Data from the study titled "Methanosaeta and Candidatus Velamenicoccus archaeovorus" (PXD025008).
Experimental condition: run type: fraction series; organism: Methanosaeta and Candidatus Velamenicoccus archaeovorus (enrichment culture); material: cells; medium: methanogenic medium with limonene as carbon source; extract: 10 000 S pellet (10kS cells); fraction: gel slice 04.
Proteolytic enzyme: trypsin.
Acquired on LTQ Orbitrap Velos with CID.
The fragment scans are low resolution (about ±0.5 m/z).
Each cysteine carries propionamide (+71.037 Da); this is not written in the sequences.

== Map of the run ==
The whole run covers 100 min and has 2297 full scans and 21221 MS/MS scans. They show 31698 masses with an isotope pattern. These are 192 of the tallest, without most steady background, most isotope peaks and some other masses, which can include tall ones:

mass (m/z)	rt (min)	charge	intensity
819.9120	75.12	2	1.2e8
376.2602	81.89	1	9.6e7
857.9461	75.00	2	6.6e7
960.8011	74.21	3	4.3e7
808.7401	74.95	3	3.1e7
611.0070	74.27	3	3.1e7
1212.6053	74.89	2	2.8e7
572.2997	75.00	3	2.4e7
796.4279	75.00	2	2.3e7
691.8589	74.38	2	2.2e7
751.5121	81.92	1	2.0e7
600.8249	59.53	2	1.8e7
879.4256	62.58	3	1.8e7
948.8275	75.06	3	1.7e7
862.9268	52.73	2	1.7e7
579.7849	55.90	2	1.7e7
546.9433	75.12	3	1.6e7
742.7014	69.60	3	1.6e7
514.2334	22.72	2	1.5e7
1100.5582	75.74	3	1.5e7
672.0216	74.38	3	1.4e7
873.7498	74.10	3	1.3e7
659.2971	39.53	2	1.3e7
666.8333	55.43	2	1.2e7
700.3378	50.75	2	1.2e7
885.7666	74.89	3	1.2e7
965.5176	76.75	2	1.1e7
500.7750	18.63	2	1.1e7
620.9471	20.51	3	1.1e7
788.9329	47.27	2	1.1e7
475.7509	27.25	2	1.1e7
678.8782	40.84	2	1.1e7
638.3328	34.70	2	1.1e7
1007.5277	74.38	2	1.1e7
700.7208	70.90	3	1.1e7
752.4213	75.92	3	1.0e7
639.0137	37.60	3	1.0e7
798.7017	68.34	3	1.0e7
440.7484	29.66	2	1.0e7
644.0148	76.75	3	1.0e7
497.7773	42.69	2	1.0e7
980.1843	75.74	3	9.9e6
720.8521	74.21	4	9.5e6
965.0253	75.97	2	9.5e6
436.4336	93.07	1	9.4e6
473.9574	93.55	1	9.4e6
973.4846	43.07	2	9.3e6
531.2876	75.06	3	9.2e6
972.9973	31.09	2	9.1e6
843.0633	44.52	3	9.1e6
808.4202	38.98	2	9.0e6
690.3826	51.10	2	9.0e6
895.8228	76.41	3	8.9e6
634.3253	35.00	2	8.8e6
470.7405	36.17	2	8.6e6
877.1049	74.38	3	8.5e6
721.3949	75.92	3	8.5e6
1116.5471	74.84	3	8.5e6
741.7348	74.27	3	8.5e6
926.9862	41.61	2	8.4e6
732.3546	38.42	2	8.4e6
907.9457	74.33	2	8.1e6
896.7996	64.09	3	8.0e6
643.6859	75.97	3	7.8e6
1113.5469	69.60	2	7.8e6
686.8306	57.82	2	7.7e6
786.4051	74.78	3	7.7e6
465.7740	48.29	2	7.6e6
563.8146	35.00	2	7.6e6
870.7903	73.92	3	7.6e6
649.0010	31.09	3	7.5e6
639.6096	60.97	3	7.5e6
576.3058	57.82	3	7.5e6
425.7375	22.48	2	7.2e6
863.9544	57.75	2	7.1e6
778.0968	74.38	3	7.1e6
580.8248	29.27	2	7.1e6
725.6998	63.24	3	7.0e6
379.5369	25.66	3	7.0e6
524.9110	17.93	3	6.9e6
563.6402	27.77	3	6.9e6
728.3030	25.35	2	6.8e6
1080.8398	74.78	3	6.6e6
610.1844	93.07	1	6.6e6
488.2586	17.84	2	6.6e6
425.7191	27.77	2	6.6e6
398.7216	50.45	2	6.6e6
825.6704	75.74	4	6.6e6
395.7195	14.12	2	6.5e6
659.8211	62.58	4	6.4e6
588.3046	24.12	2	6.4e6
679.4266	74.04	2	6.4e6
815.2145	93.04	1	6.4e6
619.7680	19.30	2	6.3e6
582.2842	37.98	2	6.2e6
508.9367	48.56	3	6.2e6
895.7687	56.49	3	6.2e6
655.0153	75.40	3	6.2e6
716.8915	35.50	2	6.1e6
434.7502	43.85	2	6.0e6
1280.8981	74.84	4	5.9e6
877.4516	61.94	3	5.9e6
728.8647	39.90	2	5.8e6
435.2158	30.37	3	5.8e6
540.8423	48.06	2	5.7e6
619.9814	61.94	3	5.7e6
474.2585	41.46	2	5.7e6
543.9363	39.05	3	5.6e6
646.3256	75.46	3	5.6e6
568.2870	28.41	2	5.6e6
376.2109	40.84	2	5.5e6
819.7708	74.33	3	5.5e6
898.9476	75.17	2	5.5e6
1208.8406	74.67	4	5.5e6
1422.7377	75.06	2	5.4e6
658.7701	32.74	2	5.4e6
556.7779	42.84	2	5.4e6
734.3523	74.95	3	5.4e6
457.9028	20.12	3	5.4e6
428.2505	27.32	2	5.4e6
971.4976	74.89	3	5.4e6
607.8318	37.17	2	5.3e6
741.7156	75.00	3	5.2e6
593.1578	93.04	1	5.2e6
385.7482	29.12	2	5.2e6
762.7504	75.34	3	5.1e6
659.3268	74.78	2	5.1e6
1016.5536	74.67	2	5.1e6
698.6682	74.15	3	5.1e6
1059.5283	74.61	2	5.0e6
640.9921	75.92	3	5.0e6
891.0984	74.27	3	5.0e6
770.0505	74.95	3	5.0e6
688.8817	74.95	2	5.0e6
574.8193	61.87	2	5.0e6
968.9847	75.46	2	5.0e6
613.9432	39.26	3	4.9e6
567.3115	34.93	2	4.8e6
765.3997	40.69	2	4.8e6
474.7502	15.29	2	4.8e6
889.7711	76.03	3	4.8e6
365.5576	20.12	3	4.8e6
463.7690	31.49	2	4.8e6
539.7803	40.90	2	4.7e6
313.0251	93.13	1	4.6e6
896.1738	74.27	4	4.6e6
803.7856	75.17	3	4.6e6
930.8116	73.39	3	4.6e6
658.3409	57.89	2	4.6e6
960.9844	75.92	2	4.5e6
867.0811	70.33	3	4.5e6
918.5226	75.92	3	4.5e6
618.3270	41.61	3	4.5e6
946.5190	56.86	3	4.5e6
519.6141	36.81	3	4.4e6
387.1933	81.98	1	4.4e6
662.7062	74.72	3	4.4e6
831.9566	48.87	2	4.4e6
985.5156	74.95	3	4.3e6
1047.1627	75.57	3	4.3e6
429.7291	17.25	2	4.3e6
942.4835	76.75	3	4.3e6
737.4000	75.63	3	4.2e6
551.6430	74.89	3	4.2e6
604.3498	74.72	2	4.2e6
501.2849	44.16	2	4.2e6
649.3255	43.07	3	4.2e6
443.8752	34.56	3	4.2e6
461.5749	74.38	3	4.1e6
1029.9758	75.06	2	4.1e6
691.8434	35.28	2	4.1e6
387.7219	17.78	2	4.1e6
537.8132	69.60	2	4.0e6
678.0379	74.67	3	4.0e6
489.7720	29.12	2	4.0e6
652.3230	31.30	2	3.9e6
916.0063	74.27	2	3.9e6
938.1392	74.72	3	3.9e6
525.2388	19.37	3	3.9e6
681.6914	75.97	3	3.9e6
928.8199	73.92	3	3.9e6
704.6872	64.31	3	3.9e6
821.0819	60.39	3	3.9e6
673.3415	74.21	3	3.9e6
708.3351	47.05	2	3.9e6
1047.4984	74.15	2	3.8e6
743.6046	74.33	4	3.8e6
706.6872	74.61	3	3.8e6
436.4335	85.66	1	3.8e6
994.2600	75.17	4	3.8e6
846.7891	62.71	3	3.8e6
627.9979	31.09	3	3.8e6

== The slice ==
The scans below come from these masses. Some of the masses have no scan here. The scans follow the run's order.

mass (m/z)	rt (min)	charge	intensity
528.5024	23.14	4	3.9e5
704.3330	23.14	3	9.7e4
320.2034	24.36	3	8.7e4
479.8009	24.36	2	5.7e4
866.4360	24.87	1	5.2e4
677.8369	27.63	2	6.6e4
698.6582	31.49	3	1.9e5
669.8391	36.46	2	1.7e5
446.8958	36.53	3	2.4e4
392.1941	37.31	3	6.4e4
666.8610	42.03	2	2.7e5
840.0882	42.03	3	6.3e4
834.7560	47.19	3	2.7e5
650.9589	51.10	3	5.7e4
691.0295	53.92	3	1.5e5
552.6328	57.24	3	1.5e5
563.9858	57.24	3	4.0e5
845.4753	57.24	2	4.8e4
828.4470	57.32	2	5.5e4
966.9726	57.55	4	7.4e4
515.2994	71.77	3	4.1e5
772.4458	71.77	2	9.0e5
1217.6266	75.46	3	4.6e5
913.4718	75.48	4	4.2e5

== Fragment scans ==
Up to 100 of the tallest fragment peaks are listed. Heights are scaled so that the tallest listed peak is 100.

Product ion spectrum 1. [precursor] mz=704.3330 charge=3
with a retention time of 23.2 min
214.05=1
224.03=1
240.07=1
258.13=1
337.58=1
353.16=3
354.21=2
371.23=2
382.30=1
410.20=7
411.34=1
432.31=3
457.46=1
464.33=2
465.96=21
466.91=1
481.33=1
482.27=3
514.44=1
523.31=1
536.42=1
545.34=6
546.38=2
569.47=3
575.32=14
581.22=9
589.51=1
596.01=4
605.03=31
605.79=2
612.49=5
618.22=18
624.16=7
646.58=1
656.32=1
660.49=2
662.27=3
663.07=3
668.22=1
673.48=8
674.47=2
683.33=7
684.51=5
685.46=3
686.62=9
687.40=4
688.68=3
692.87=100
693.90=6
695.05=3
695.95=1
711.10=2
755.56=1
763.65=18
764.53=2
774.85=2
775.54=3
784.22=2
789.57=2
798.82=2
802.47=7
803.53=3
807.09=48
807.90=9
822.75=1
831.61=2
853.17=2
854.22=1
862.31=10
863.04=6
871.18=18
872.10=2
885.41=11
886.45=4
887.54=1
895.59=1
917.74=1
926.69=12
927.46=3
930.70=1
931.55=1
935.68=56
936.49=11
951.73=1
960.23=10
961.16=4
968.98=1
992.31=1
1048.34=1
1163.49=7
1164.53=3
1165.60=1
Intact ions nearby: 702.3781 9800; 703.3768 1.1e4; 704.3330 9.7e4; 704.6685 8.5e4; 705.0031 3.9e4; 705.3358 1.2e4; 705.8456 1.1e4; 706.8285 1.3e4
Leading candidate: QIEQSDSDYDKEKLQER
Conf.: 99%
Marked peaks:
* 432.31 = y3
* 545.34 = y4
* 673.48 = y5
* 802.47 = y6
* 465.96 = y7^2
* 605.03 = y9^2
* 662.27 = y10^2
* 763.65 = y12^2
* 807.09 = y13^2
* 871.18 = y14^2
* 581.22 = y14^3
* 935.68 = y15^2
* 926.69 = y15-H2O^2
* 618.22 = y15-H2O^3
* 353.16 = b3-H2O
* 482.27 = b4-NH3
* 683.33 = b6-H2O
* 885.41 = b8-H2O
* 1163.49 = b10-H2O
* 960.23 = b16-H2O^2
* 575.32 = y14-H2O^3 or y14-NH3^3
* 862.31 = y14-H2O^2 or y14-NH3^2
* 546.38 = y4 M+1
* 674.47 = y5 M+1
* 803.53 = y6 M+1
* 886.45 = b8-H2O M+1
* 1164.53 = b10-H2O M+1

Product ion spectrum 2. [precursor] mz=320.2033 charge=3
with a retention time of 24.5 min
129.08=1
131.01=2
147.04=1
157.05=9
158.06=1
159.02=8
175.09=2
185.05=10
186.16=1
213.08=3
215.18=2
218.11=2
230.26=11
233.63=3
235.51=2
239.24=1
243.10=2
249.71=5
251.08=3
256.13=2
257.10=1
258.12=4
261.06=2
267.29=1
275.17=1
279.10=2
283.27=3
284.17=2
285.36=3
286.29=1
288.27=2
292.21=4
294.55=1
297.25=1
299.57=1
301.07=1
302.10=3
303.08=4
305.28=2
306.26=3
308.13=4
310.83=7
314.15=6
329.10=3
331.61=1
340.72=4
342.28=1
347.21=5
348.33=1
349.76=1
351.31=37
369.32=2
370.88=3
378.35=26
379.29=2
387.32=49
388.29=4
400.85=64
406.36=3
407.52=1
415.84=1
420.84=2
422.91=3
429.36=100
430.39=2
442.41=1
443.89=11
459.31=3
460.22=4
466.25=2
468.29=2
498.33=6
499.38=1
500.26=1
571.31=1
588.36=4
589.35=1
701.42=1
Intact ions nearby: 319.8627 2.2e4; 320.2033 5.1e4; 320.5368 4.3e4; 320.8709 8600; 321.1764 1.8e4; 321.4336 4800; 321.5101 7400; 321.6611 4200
Leading candidate: TGVIEALKK
Conf.: 99%
Marked peaks:
* 459.31 = y4
* 230.26 = y4^2
* 588.36 = y5
* 351.31 = y6^2
* 400.85 = y7^2
* 429.36 = y8^2
* 159.02 = b2
* 258.12 = b3
* 589.35 = y5 M+1

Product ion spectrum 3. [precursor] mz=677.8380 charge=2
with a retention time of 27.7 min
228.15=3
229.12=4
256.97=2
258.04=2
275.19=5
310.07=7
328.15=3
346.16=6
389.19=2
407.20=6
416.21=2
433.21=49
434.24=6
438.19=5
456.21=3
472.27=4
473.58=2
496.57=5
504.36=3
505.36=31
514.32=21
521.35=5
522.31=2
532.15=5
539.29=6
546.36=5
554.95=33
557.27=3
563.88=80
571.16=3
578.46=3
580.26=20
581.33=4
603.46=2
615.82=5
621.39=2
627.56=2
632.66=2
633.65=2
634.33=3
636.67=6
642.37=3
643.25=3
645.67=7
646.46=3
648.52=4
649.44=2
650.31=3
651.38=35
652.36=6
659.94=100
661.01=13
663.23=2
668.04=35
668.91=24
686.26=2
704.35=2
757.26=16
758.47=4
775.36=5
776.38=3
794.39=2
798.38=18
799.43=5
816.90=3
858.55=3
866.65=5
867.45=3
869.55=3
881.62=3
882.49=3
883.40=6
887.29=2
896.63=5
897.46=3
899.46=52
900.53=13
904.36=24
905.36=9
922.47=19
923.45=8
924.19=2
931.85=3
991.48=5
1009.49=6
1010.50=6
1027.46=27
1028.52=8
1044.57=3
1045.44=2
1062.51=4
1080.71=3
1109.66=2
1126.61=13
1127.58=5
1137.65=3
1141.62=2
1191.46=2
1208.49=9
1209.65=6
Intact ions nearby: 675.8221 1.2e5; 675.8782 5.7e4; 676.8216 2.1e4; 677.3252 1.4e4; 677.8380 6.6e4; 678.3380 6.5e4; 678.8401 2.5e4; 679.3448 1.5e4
Leading candidate: EVVQTM(+15.99)AFSAQK
Conf.: 99%
Marked peaks:
* 275.19 = y2
* 346.16 = y3
* 433.21 = y4
* 580.26 = y5
* 651.38 = y6
* 798.38 = y7
* 899.46 = y8
* 1027.46 = y9
* 514.32 = y9^2
* 1126.61 = y10
* 563.88 = y10^2
* 229.12 = b2
* 456.21 = b4
* 557.27 = b5
* 704.35 = b6
* 775.36 = b7
* 922.47 = b8
* 1208.49 = b11
* 416.21 = y4-NH3
* 634.33 = y6-NH3
* 1010.50 = y9-NH3
* 505.36 = y9-H2O^2
* 554.95 = y10-H2O^2
* 438.19 = b4-H2O
* 539.29 = b5-H2O
* 686.26 = b6-H2O
* 757.26 = b7-H2O
* 904.36 = b8-H2O
* 991.48 = b9-H2O
* 1062.51 = b10-H2O
* 434.24 = y4 M+1
* 581.33 = y5 M+1
* 652.36 = y6 M+1
* 776.38 = b7 M+1
* 799.43 = y7 M+1
* 900.53 = y8 M+1
* 923.45 = b8 M+1
* 1028.52 = y9 M+1
* 1127.58 = y10 M+1
* 1209.65 = b11 M+1

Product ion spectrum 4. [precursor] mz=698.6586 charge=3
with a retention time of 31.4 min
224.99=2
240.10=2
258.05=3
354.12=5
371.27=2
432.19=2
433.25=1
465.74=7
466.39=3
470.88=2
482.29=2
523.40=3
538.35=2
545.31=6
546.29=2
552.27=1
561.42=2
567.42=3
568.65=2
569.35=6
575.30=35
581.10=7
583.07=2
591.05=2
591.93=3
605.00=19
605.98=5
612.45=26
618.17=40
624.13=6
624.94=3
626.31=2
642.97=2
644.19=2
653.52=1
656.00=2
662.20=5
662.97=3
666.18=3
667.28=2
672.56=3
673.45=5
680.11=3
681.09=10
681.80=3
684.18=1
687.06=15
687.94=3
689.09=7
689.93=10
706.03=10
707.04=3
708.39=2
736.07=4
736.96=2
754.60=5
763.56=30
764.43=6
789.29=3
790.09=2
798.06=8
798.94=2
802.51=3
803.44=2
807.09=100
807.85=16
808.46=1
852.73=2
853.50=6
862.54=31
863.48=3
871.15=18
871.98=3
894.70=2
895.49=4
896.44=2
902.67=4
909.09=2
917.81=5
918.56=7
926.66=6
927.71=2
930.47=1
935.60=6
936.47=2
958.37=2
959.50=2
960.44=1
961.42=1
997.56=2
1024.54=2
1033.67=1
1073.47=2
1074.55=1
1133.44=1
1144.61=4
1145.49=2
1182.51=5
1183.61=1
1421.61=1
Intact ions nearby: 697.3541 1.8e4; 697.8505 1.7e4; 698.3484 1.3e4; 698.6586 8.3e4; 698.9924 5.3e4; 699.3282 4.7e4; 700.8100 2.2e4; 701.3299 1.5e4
Against scan 1, the neutral mass is about 17.02 Da lighter. Shared peaks include scan 1's y4, y5, y6, y9^2, y12^2, y13^2, y14^2 and y15^2.
Leading candidate: (-17.03)-QIEQSDSDYDKEKLQER
Conf.: 99%
Marked peaks:
* 432.19 = y3
* 545.31 = y4
* 673.45 = y5
* 802.51 = y6
* 523.40 = y8^2
* 605.00 = y9^2
* 706.03 = y11^2
* 763.56 = y12^2
* 807.09 = y13^2
* 871.15 = y14^2
* 935.60 = y15^2
* 354.12 = b3
* 482.29 = b4
* 569.35 = b5
* 618.17 = y15-H2O^3
* 666.18 = b6-H2O
* 575.30 = y14-H2O^3 or y14-NH3^3
* 546.29 = y4 M+1
* 803.44 = y6 M+1

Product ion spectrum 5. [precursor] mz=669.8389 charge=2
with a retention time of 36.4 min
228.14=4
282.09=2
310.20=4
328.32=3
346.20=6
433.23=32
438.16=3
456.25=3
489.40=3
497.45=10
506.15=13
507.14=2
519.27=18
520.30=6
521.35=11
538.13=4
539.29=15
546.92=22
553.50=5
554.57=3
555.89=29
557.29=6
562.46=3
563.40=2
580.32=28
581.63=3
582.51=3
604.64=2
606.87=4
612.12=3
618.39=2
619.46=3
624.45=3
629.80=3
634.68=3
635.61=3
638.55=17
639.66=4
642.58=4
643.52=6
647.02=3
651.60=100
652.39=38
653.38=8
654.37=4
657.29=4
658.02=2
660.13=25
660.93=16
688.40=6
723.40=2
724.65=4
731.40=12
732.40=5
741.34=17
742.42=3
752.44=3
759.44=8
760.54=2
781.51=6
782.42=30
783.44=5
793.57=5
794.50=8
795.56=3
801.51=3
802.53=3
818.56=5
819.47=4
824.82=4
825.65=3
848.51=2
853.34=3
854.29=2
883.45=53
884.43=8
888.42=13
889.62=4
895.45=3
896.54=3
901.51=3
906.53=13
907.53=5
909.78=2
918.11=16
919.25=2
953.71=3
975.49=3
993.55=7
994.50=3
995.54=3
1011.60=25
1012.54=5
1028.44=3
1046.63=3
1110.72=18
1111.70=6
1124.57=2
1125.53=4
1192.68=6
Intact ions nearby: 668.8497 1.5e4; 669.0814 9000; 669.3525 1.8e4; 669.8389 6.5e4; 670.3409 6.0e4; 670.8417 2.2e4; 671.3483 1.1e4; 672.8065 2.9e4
Against scan 3, the neutral mass is about 16.00 Da lighter. Recurring here: that scan's b4, b5, y3, y4, y5 and y6. Shifted by that mass: that scan's b6 to 688.40, b7 to 759.44, b8 to 906.53, y7 to 782.42, y8 to 883.45.
Leading candidate: EVVQTMAFSAQK
Conf.: 99%
Marked peaks:
* 346.20 = y3
* 433.23 = y4
* 580.32 = y5
* 651.60 = y6
* 782.42 = y7
* 883.45 = y8
* 1011.60 = y9
* 1110.72 = y10
* 555.89 = y10^2
* 456.25 = b4
* 557.29 = b5
* 688.40 = b6
* 759.44 = b7
* 906.53 = b8
* 497.45 = y9-H2O^2
* 546.92 = y10-H2O^2
* 310.20 = b3-H2O
* 539.29 = b5-H2O
* 741.34 = b7-H2O
* 888.42 = b8-H2O
* 975.49 = b9-H2O
* 1046.63 = b10-H2O
* 731.40 = a7
* 760.54 = b7 M+1
* 783.44 = y7 M+1
* 884.43 = y8 M+1
* 889.62 = b8-H2O M+1
* 907.53 = b8 M+1
* 1012.54 = y9 M+1
* 1111.70 = y10 M+1

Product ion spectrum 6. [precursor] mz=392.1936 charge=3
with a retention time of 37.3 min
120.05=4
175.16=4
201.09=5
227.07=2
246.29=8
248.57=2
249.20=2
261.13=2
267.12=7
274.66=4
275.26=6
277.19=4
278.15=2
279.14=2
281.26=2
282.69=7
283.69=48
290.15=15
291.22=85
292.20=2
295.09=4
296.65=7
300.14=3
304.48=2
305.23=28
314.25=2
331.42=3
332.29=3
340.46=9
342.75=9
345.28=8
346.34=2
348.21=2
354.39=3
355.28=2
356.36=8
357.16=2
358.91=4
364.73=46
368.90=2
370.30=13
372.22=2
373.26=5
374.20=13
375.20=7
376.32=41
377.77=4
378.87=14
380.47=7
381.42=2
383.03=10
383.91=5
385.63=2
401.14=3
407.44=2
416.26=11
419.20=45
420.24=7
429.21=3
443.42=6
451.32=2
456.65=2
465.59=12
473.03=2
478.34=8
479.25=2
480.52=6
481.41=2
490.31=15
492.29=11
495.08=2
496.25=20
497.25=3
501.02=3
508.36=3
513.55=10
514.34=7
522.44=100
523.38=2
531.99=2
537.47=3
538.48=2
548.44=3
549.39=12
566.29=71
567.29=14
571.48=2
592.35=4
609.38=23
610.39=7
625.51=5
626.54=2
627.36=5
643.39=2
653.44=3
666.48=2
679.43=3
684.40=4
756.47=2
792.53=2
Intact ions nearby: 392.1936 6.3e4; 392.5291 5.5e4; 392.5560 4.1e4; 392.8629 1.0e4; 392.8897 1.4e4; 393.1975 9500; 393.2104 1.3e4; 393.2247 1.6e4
Leading candidate: MNHLLFEDR
Conf.: 99%
Marked peaks:
* 175.16 = y1
* 290.15 = y2
* 419.20 = y3
* 566.29 = y4
* 283.69 = y4^2
* 679.43 = y5
* 340.46 = y5^2
* 465.59 = y7^2
* 522.44 = y8^2
* 383.03 = b3
* 496.25 = b4
* 609.38 = b5
* 305.23 = b5^2
* 756.47 = b6
* 378.87 = b6^2
* 401.14 = y3-H2O
* 120.05 = immonium F
* 420.24 = y3 M+1
* 497.25 = b4 M+1
* 567.29 = y4 M+1
* 610.39 = b5 M+1

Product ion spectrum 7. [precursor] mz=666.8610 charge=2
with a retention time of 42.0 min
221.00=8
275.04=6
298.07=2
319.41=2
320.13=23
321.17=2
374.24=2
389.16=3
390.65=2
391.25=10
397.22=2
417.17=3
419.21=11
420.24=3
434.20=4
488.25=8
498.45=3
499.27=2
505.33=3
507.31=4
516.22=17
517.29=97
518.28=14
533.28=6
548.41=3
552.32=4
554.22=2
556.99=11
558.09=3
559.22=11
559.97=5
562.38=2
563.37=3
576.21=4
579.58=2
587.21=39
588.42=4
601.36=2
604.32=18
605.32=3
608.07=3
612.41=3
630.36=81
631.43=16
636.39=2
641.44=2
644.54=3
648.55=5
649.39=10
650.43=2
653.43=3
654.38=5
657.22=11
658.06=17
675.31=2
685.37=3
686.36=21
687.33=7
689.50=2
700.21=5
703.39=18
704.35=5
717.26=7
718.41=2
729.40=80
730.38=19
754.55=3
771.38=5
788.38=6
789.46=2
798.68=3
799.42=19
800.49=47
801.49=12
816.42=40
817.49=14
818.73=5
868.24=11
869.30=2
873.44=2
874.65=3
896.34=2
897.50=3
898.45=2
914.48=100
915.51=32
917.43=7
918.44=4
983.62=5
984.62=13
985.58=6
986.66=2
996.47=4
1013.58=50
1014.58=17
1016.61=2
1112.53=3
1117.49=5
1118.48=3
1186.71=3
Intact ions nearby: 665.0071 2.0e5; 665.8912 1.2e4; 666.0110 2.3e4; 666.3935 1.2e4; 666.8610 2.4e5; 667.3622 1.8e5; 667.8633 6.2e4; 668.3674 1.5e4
Leading candidate: YGVVNAVLPSGEK
Conf.: 99%
Marked peaks:
* 420.24 = y4
* 517.29 = y5
* 630.36 = y6
* 729.40 = y7
* 800.49 = y8
* 914.48 = y9
* 1013.58 = y10
* 507.31 = y10^2
* 556.99 = y11^2
* 221.00 = b2
* 320.13 = b3
* 419.21 = b4
* 533.28 = b5
* 604.32 = b6
* 703.39 = b7
* 816.42 = b8
* 1186.71 = b12
* 612.41 = y6-H2O
* 897.50 = y9-NH3
* 516.22 = b5-NH3
* 685.37 = b7-H2O
* 686.36 = b7-NH3
* 799.42 = b8-NH3
* 983.62 = b10-NH3
* 391.25 = a4
* 505.33 = a5
* 658.06 = prec-H2O^2
* 518.28 = y5 M+1
* 605.32 = b6 M+1
* 631.43 = y6 M+1
* 687.33 = b7-NH3 M+1
* 704.35 = b7 M+1
* 730.38 = y7 M+1
* 801.49 = y8 M+1
* 817.49 = b8 M+1
* 898.45 = y9-NH3 M+1
* 915.51 = y9 M+1
* 1014.58 = y10 M+1

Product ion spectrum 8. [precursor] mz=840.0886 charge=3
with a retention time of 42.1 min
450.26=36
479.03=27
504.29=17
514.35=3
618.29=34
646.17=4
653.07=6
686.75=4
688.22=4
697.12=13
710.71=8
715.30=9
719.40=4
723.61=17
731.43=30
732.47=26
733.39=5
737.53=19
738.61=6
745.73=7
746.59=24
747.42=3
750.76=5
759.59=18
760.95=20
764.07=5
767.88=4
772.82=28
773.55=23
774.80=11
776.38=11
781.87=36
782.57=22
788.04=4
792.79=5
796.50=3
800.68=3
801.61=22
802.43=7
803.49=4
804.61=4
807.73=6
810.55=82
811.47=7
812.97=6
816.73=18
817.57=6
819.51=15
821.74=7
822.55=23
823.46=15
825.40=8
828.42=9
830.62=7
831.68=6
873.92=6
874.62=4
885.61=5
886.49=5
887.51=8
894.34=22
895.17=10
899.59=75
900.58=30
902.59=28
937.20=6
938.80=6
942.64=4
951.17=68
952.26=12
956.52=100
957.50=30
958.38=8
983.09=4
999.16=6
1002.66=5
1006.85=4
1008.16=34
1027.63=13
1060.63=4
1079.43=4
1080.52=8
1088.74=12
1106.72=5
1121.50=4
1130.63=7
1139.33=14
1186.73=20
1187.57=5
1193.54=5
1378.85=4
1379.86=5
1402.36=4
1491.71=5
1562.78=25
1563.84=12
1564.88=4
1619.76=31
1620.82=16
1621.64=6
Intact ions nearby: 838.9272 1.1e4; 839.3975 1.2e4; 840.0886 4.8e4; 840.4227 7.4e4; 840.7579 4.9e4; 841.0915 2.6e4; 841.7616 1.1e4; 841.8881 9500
Leading candidate: AAVTGDTVGDPYKDTAGPAINPM(+15.99)IK
Conf.: 99%
Marked peaks:
* 504.29 = y4
* 618.29 = y5
* 731.43 = y6
* 899.59 = y8
* 450.26 = y8^2
* 956.52 = y9
* 479.03 = y9^2
* 1027.63 = y10
* 514.35 = y10^2
* 767.88 = y14^2
* 873.92 = y16^2
* 902.59 = y17^2
* 1002.66 = y19^2
* 1088.74 = y21^2
* 1139.33 = y22^2
* 715.30 = b8
* 887.51 = b10
* 1491.71 = b15
* 746.59 = b15^2
* 1562.78 = b16
* 781.87 = b16^2
* 1619.76 = b17
* 810.55 = b17^2
* 894.34 = b19^2
* 951.17 = b20^2
* 1008.16 = b21^2
* 1186.73 = b24^2
* 737.53 = b15-H2O^2
* 772.82 = b16-H2O^2
* 801.61 = b17-H2O^2
* 816.73 = y15^2 or y24^3
* 900.58 = y8 M+1
* 957.50 = y9 M+1
* 1563.84 = b16 M+1
* 1620.82 = b17 M+1

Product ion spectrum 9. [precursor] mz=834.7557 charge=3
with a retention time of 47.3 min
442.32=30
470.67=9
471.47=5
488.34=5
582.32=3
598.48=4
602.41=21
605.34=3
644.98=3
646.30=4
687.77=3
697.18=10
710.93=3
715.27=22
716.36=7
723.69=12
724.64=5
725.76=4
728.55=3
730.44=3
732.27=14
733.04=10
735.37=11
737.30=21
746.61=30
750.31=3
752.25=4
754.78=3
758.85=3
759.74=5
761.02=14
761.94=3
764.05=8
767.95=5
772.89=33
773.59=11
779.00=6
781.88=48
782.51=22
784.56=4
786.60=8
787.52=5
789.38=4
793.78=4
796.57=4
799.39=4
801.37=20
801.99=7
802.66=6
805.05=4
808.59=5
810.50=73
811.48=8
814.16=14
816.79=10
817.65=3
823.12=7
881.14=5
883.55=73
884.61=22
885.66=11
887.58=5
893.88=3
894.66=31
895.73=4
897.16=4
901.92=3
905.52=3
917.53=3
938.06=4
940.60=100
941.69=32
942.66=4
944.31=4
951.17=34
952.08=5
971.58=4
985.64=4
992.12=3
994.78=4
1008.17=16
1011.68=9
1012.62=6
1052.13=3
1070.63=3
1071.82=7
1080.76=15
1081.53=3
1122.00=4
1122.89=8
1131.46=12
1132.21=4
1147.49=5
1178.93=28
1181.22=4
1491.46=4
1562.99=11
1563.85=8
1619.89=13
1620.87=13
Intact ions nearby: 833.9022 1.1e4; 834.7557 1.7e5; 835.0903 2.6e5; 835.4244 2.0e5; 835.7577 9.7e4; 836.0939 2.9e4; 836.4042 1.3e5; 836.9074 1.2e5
Relative to scan 8, this peptide measures about 16.00 Da lighter. Shared peaks include that scan's b10, b15^2, b16, b16^2, b17, b17^2, b20^2 and b21^2. Shifted by that mass, divided by the ion's charge: that scan's b24^2 to 1178.93, y4 to 488.34, y5 to 602.41, y8 to 883.55, y8^2 to 442.32.
Leading candidate: AAVTGDTVGDPYKDTAGPAINPMIK
Conf.: 99%
Marked peaks:
* 488.34 = y4
* 602.41 = y5
* 786.60 = y7
* 883.55 = y8
* 442.32 = y8^2
* 940.60 = y9
* 1011.68 = y10
* 808.59 = y15^2
* 1052.13 = y20^2
* 1080.76 = y21^2
* 1131.46 = y22^2
* 887.58 = b10
* 1147.49 = b12
* 746.61 = b15^2
* 1562.99 = b16
* 781.88 = b16^2
* 1619.89 = b17
* 810.50 = b17^2
* 951.17 = b20^2
* 1008.17 = b21^2
* 1178.93 = b24^2
* 737.30 = b15-H2O^2
* 772.89 = b16-H2O^2
* 801.37 = b17-H2O^2
* 715.27 = b8 or y6
* 894.66 = y17^2 or b19^2
* 884.61 = y8 M+1
* 941.69 = y9 M+1
* 1012.62 = y10 M+1
* 1563.85 = b16 M+1
* 1620.87 = b17 M+1

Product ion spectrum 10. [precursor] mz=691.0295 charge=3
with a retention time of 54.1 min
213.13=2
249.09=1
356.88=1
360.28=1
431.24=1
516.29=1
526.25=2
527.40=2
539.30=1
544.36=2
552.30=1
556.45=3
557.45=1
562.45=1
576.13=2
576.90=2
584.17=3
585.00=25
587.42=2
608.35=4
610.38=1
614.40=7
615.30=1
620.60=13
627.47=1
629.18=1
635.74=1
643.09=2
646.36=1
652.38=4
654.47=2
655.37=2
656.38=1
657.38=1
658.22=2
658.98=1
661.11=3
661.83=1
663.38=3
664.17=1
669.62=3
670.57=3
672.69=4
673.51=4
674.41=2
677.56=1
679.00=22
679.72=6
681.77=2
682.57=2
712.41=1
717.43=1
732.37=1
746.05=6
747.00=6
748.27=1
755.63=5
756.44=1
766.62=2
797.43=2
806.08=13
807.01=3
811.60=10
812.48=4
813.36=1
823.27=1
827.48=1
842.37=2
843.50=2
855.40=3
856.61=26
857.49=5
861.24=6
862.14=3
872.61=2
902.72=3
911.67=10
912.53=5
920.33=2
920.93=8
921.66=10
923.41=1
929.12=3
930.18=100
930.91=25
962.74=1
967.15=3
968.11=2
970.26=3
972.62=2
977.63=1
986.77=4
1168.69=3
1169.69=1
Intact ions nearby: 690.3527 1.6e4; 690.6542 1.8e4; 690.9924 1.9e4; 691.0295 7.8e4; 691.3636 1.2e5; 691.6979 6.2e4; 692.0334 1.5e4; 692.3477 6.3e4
Leading candidate: VLFTTQPGDEKPTLSYFK
Conf.: 98%
Marked peaks:
* 855.40 = y7
* 806.08 = y14^2
* 856.61 = y15^2
* 930.18 = y16^2
* 620.60 = y16^3
* 986.77 = y17^2

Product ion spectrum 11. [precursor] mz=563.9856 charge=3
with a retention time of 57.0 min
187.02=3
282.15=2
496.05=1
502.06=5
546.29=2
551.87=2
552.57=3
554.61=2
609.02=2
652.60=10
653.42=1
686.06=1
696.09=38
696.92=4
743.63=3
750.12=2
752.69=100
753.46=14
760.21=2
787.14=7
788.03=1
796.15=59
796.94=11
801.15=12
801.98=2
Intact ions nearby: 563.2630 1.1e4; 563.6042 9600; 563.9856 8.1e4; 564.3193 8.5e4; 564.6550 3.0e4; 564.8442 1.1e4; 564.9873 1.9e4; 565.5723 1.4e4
Leading candidate: VSLSSWVSDKEIVLK
Conf.: 90%
Marked peaks:
* 652.60 = y11^2
* 696.09 = y12^2
* 752.69 = y13^2
* 502.06 = y13^3
* 796.15 = y14^2
* 187.02 = b2
* 743.63 = y13-H2O^2
* 787.14 = y14-H2O^2

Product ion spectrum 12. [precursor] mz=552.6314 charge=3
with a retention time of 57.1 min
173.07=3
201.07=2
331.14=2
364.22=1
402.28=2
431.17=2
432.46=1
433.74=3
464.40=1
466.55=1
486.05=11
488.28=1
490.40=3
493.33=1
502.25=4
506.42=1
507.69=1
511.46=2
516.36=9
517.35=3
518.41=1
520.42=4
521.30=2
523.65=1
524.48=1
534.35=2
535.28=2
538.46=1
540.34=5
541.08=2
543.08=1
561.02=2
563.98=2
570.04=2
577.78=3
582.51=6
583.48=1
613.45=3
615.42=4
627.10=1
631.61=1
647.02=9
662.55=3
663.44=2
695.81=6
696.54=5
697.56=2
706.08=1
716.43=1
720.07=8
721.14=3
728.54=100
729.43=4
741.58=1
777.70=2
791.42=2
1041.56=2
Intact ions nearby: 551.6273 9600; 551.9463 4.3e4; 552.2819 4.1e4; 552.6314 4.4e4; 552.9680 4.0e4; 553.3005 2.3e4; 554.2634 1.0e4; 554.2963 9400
Leading candidate: SIYEALIHGGIANAAR
Conf.: 99%
Marked peaks:
* 431.17 = y4
* 502.25 = y5
* 615.42 = y6
* 433.74 = y9^2
* 490.40 = y10^2
* 582.51 = y12^2
* 647.02 = y13^2
* 728.54 = y14^2
* 486.05 = y14^3
* 201.07 = b2
* 577.78 = b11^2
* 613.45 = b12^2
* 720.07 = y14-NH3^2
* 173.07 = a2

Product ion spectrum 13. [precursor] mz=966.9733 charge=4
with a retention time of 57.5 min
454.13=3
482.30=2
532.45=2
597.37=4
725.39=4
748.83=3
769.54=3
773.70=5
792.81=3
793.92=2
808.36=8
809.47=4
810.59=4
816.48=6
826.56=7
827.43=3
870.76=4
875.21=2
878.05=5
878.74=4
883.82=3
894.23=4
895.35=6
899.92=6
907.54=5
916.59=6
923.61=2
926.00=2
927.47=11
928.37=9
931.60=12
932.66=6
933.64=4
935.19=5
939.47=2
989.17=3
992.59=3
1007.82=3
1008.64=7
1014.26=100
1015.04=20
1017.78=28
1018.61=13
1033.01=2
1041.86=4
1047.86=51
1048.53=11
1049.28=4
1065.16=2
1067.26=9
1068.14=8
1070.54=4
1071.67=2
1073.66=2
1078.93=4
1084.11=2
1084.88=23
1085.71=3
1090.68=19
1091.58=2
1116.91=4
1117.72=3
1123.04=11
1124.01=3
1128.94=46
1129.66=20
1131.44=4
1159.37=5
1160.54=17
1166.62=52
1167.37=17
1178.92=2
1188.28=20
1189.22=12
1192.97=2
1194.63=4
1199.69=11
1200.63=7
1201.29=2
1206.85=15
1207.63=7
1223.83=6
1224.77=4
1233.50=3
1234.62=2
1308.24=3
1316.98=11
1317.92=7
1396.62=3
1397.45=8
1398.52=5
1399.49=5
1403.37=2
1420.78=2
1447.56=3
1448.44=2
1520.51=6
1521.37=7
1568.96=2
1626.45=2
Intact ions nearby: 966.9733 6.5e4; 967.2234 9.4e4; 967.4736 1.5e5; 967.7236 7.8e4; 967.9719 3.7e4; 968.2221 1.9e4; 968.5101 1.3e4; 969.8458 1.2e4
Leading candidate: VGIVLDQTPFYGEAGGQVGDTGEIRNEGVHGYVSDTK
Conf.: 98%
Marked peaks:
* 931.60 = y17^2
* 989.17 = y18^2
* 1017.78 = y19^2
* 1067.26 = y20^2
* 1188.28 = y23^2
* 1223.83 = y24^2
* 1316.98 = y26^2
* 1014.26 = y29^3
* 1047.86 = y30^3
* 1128.94 = y32^3
* 1166.62 = y33^3
* 482.30 = b5
* 597.37 = b6
* 725.39 = b7
* 826.56 = b8
* 923.61 = b9
* 1070.54 = b10
* 1206.85 = b35^3
* 808.36 = b8-H2O
* 827.43 = b8 M+1
* 1071.67 = b10 M+1

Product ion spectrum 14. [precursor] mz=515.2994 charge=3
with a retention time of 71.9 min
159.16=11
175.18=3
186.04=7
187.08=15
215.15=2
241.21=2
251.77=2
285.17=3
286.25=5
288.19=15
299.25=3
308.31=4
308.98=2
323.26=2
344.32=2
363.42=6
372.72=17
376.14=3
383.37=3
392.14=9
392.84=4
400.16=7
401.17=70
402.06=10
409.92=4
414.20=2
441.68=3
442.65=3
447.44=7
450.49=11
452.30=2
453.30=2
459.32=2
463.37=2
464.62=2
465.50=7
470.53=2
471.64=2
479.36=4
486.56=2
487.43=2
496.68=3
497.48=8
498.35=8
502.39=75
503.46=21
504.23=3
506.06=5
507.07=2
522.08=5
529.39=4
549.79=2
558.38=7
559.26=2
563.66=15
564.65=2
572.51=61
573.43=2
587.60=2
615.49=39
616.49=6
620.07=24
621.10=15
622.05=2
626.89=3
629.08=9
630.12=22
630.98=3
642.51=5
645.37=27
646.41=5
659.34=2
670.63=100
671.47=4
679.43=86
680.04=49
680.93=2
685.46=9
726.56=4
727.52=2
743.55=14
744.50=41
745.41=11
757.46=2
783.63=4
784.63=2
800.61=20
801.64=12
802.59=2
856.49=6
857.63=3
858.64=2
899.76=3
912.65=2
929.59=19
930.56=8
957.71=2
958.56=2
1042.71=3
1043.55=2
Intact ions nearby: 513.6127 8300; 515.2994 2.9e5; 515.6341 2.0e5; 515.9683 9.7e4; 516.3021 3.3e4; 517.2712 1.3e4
Leading candidate: SVVDPFVGQLTILR
Conf.: 99%
Marked peaks:
* 175.18 = y1
* 288.19 = y2
* 502.39 = y4
* 615.49 = y5
* 743.55 = y6
* 800.61 = y7
* 899.76 = y8
* 450.49 = y8^2
* 630.12 = y11^2
* 679.43 = y12^2
* 187.08 = b2
* 286.25 = b3
* 498.35 = b5
* 645.37 = b6
* 744.50 = b7
* 372.72 = b7^2
* 929.59 = b9
* 1042.71 = b10
* 629.08 = b12^2
* 685.46 = b13^2
* 670.63 = y12-H2O^2
* 620.07 = b12-H2O^2
* 159.16 = a2
* 563.66 = y10-H2O^2 or b11-H2O^2
* 572.51 = y10^2 or b11^2
* 503.46 = y4 M+1
* 616.49 = y5 M+1
* 646.41 = b6 M+1
* 745.41 = b7 M+1
* 801.64 = y7 M+1
* 930.56 = b9 M+1
* 1043.55 = b10 M+1

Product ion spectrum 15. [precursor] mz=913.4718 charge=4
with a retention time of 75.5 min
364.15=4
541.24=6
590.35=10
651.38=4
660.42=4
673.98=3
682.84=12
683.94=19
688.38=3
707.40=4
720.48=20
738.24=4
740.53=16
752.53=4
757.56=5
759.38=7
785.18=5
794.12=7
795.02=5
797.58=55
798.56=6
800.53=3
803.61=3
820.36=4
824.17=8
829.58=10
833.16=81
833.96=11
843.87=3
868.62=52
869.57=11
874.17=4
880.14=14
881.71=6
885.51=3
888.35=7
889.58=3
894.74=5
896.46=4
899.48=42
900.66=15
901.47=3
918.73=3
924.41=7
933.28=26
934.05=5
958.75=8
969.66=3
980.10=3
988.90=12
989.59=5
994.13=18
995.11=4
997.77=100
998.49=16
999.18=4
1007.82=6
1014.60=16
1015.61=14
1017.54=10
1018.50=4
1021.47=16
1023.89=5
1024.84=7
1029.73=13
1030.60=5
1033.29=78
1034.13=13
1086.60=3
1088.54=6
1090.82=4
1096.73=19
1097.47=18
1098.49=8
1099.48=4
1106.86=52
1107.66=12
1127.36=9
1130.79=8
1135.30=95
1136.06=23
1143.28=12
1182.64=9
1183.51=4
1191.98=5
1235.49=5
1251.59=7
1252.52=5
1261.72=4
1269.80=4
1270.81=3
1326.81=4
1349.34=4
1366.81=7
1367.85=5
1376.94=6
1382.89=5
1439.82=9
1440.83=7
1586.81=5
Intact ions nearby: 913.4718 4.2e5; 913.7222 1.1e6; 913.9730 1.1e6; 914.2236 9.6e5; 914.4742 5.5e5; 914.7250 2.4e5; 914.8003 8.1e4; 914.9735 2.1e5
Leading candidate: YVTPEPLVDPASLGFAEEAANLPVFFNTTLDGKK
Conf.: 99%
Marked peaks:
* 1366.81 = y12
* 683.94 = y12^2
* 740.53 = y13^2
* 797.58 = y14^2
* 833.16 = y15^2
* 868.62 = y16^2
* 933.28 = y17^2
* 997.77 = y18^2
* 1033.29 = y19^2
* 1106.86 = y20^2
* 1135.30 = y21^2
* 880.14 = y25^3
* 1376.94 = y26^2
* 1021.47 = y29^3
* 1096.73 = y31^3
* 364.15 = b3
* 590.35 = b5
* 800.53 = b7
* 899.48 = b8
* 1014.60 = b9
* 1182.64 = b11
* 1382.89 = b13
* 1439.82 = b14
* 720.48 = b14^2
* 1586.81 = b15
* 829.58 = b16^2
* 958.75 = b18^2
* 994.13 = b19^2
* 1029.73 = b20^2
* 1086.60 = b21^2
* 1143.28 = b22^2
* 900.66 = b8 M+1
* 1183.51 = b11 M+1
* 1367.85 = y12 M+1
* 1440.83 = b14 M+1

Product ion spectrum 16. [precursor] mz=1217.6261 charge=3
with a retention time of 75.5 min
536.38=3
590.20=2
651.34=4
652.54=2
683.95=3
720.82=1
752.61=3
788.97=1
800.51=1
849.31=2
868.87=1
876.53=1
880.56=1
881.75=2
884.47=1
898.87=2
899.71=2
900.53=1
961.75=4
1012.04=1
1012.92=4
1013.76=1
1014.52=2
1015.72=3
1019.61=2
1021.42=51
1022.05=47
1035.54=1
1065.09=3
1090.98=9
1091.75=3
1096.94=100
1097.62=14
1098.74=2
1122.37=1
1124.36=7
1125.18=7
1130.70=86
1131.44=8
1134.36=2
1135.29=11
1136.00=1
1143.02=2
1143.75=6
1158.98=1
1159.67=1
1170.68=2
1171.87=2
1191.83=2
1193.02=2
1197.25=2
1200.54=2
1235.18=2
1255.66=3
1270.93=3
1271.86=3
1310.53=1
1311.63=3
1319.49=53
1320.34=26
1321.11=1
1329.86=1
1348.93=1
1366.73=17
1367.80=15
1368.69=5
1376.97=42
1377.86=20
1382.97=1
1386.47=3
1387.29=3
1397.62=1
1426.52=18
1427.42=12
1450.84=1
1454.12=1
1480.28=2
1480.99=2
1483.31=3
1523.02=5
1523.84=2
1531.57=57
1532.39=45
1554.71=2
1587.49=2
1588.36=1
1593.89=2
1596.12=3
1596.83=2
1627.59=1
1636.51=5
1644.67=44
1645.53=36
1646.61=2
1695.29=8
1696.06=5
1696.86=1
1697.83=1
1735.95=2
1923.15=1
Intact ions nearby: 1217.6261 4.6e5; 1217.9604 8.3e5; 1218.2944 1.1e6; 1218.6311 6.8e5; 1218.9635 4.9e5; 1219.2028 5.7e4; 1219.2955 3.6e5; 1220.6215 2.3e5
Same neutral mass as scan 15, in a different charge state and at about the same time. Shared peaks include that scan's b9, b22^2, y12, y12^2, y21^2, y26^2, y29^3 and y31^3.
Leading candidate: YVTPEPLVDPASLGFAEEAANLPVFFNTTLDGKK
Conf.: 99%
Marked peaks:
* 1170.68 = y10
* 1366.73 = y12
* 683.95 = y12^2
* 1135.29 = y21^2
* 1270.93 = y24^2
* 1319.49 = y25^2
* 1376.97 = y26^2
* 1426.52 = y27^2
* 1531.57 = y29^2
* 1021.42 = y29^3
* 1596.12 = y30^2
* 1644.67 = y31^2
* 1096.94 = y31^3
* 1695.29 = y32^2
* 1130.70 = y32^3
* 1014.52 = b9
* 1143.02 = b22^2
* 1097.62 = y20-H2O^2
* 1090.98 = y31-H2O^3 or y31-NH3^3
* 1171.87 = y10 M+1
* 1367.80 = y12 M+1

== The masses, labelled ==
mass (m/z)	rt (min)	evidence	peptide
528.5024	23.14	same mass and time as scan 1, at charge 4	QIEQSDSDYDKEKLQER
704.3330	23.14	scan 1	QIEQSDSDYDKEKLQER
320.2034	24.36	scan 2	TGVIEALKK
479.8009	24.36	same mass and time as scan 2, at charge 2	TGVIEALKK
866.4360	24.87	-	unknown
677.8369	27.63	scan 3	EVVQTM(+15.99)AFSAQK
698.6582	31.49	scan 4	(-17.03)-QIEQSDSDYDKEKLQER
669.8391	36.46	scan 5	EVVQTMAFSAQK
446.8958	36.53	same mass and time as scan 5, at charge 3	EVVQTMAFSAQK
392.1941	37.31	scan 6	MNHLLFEDR
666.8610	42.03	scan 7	YGVVNAVLPSGEK
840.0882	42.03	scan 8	AAVTGDTVGDPYKDTAGPAINPM(+15.99)IK
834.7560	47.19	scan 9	AAVTGDTVGDPYKDTAGPAINPMIK
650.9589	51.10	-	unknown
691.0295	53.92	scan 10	VLFTTQPGDEKPTLSYFK
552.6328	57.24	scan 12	SIYEALIHGGIANAAR
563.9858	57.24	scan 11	VSLSSWVSDKEIVLK
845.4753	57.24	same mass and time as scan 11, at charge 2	VSLSSWVSDKEIVLK
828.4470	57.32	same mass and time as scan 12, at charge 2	SIYEALIHGGIANAAR
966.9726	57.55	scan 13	VGIVLDQTPFYGEAGGQVGDTGEIRNEGVHGYVSDTK
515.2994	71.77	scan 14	SVVDPFVGQLTILR
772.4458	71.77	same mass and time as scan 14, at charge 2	SVVDPFVGQLTILR
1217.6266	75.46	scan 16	YVTPEPLVDPASLGFAEEAANLPVFFNTTLDGKK
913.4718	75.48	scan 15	YVTPEPLVDPASLGFAEEAANLPVFFNTTLDGKK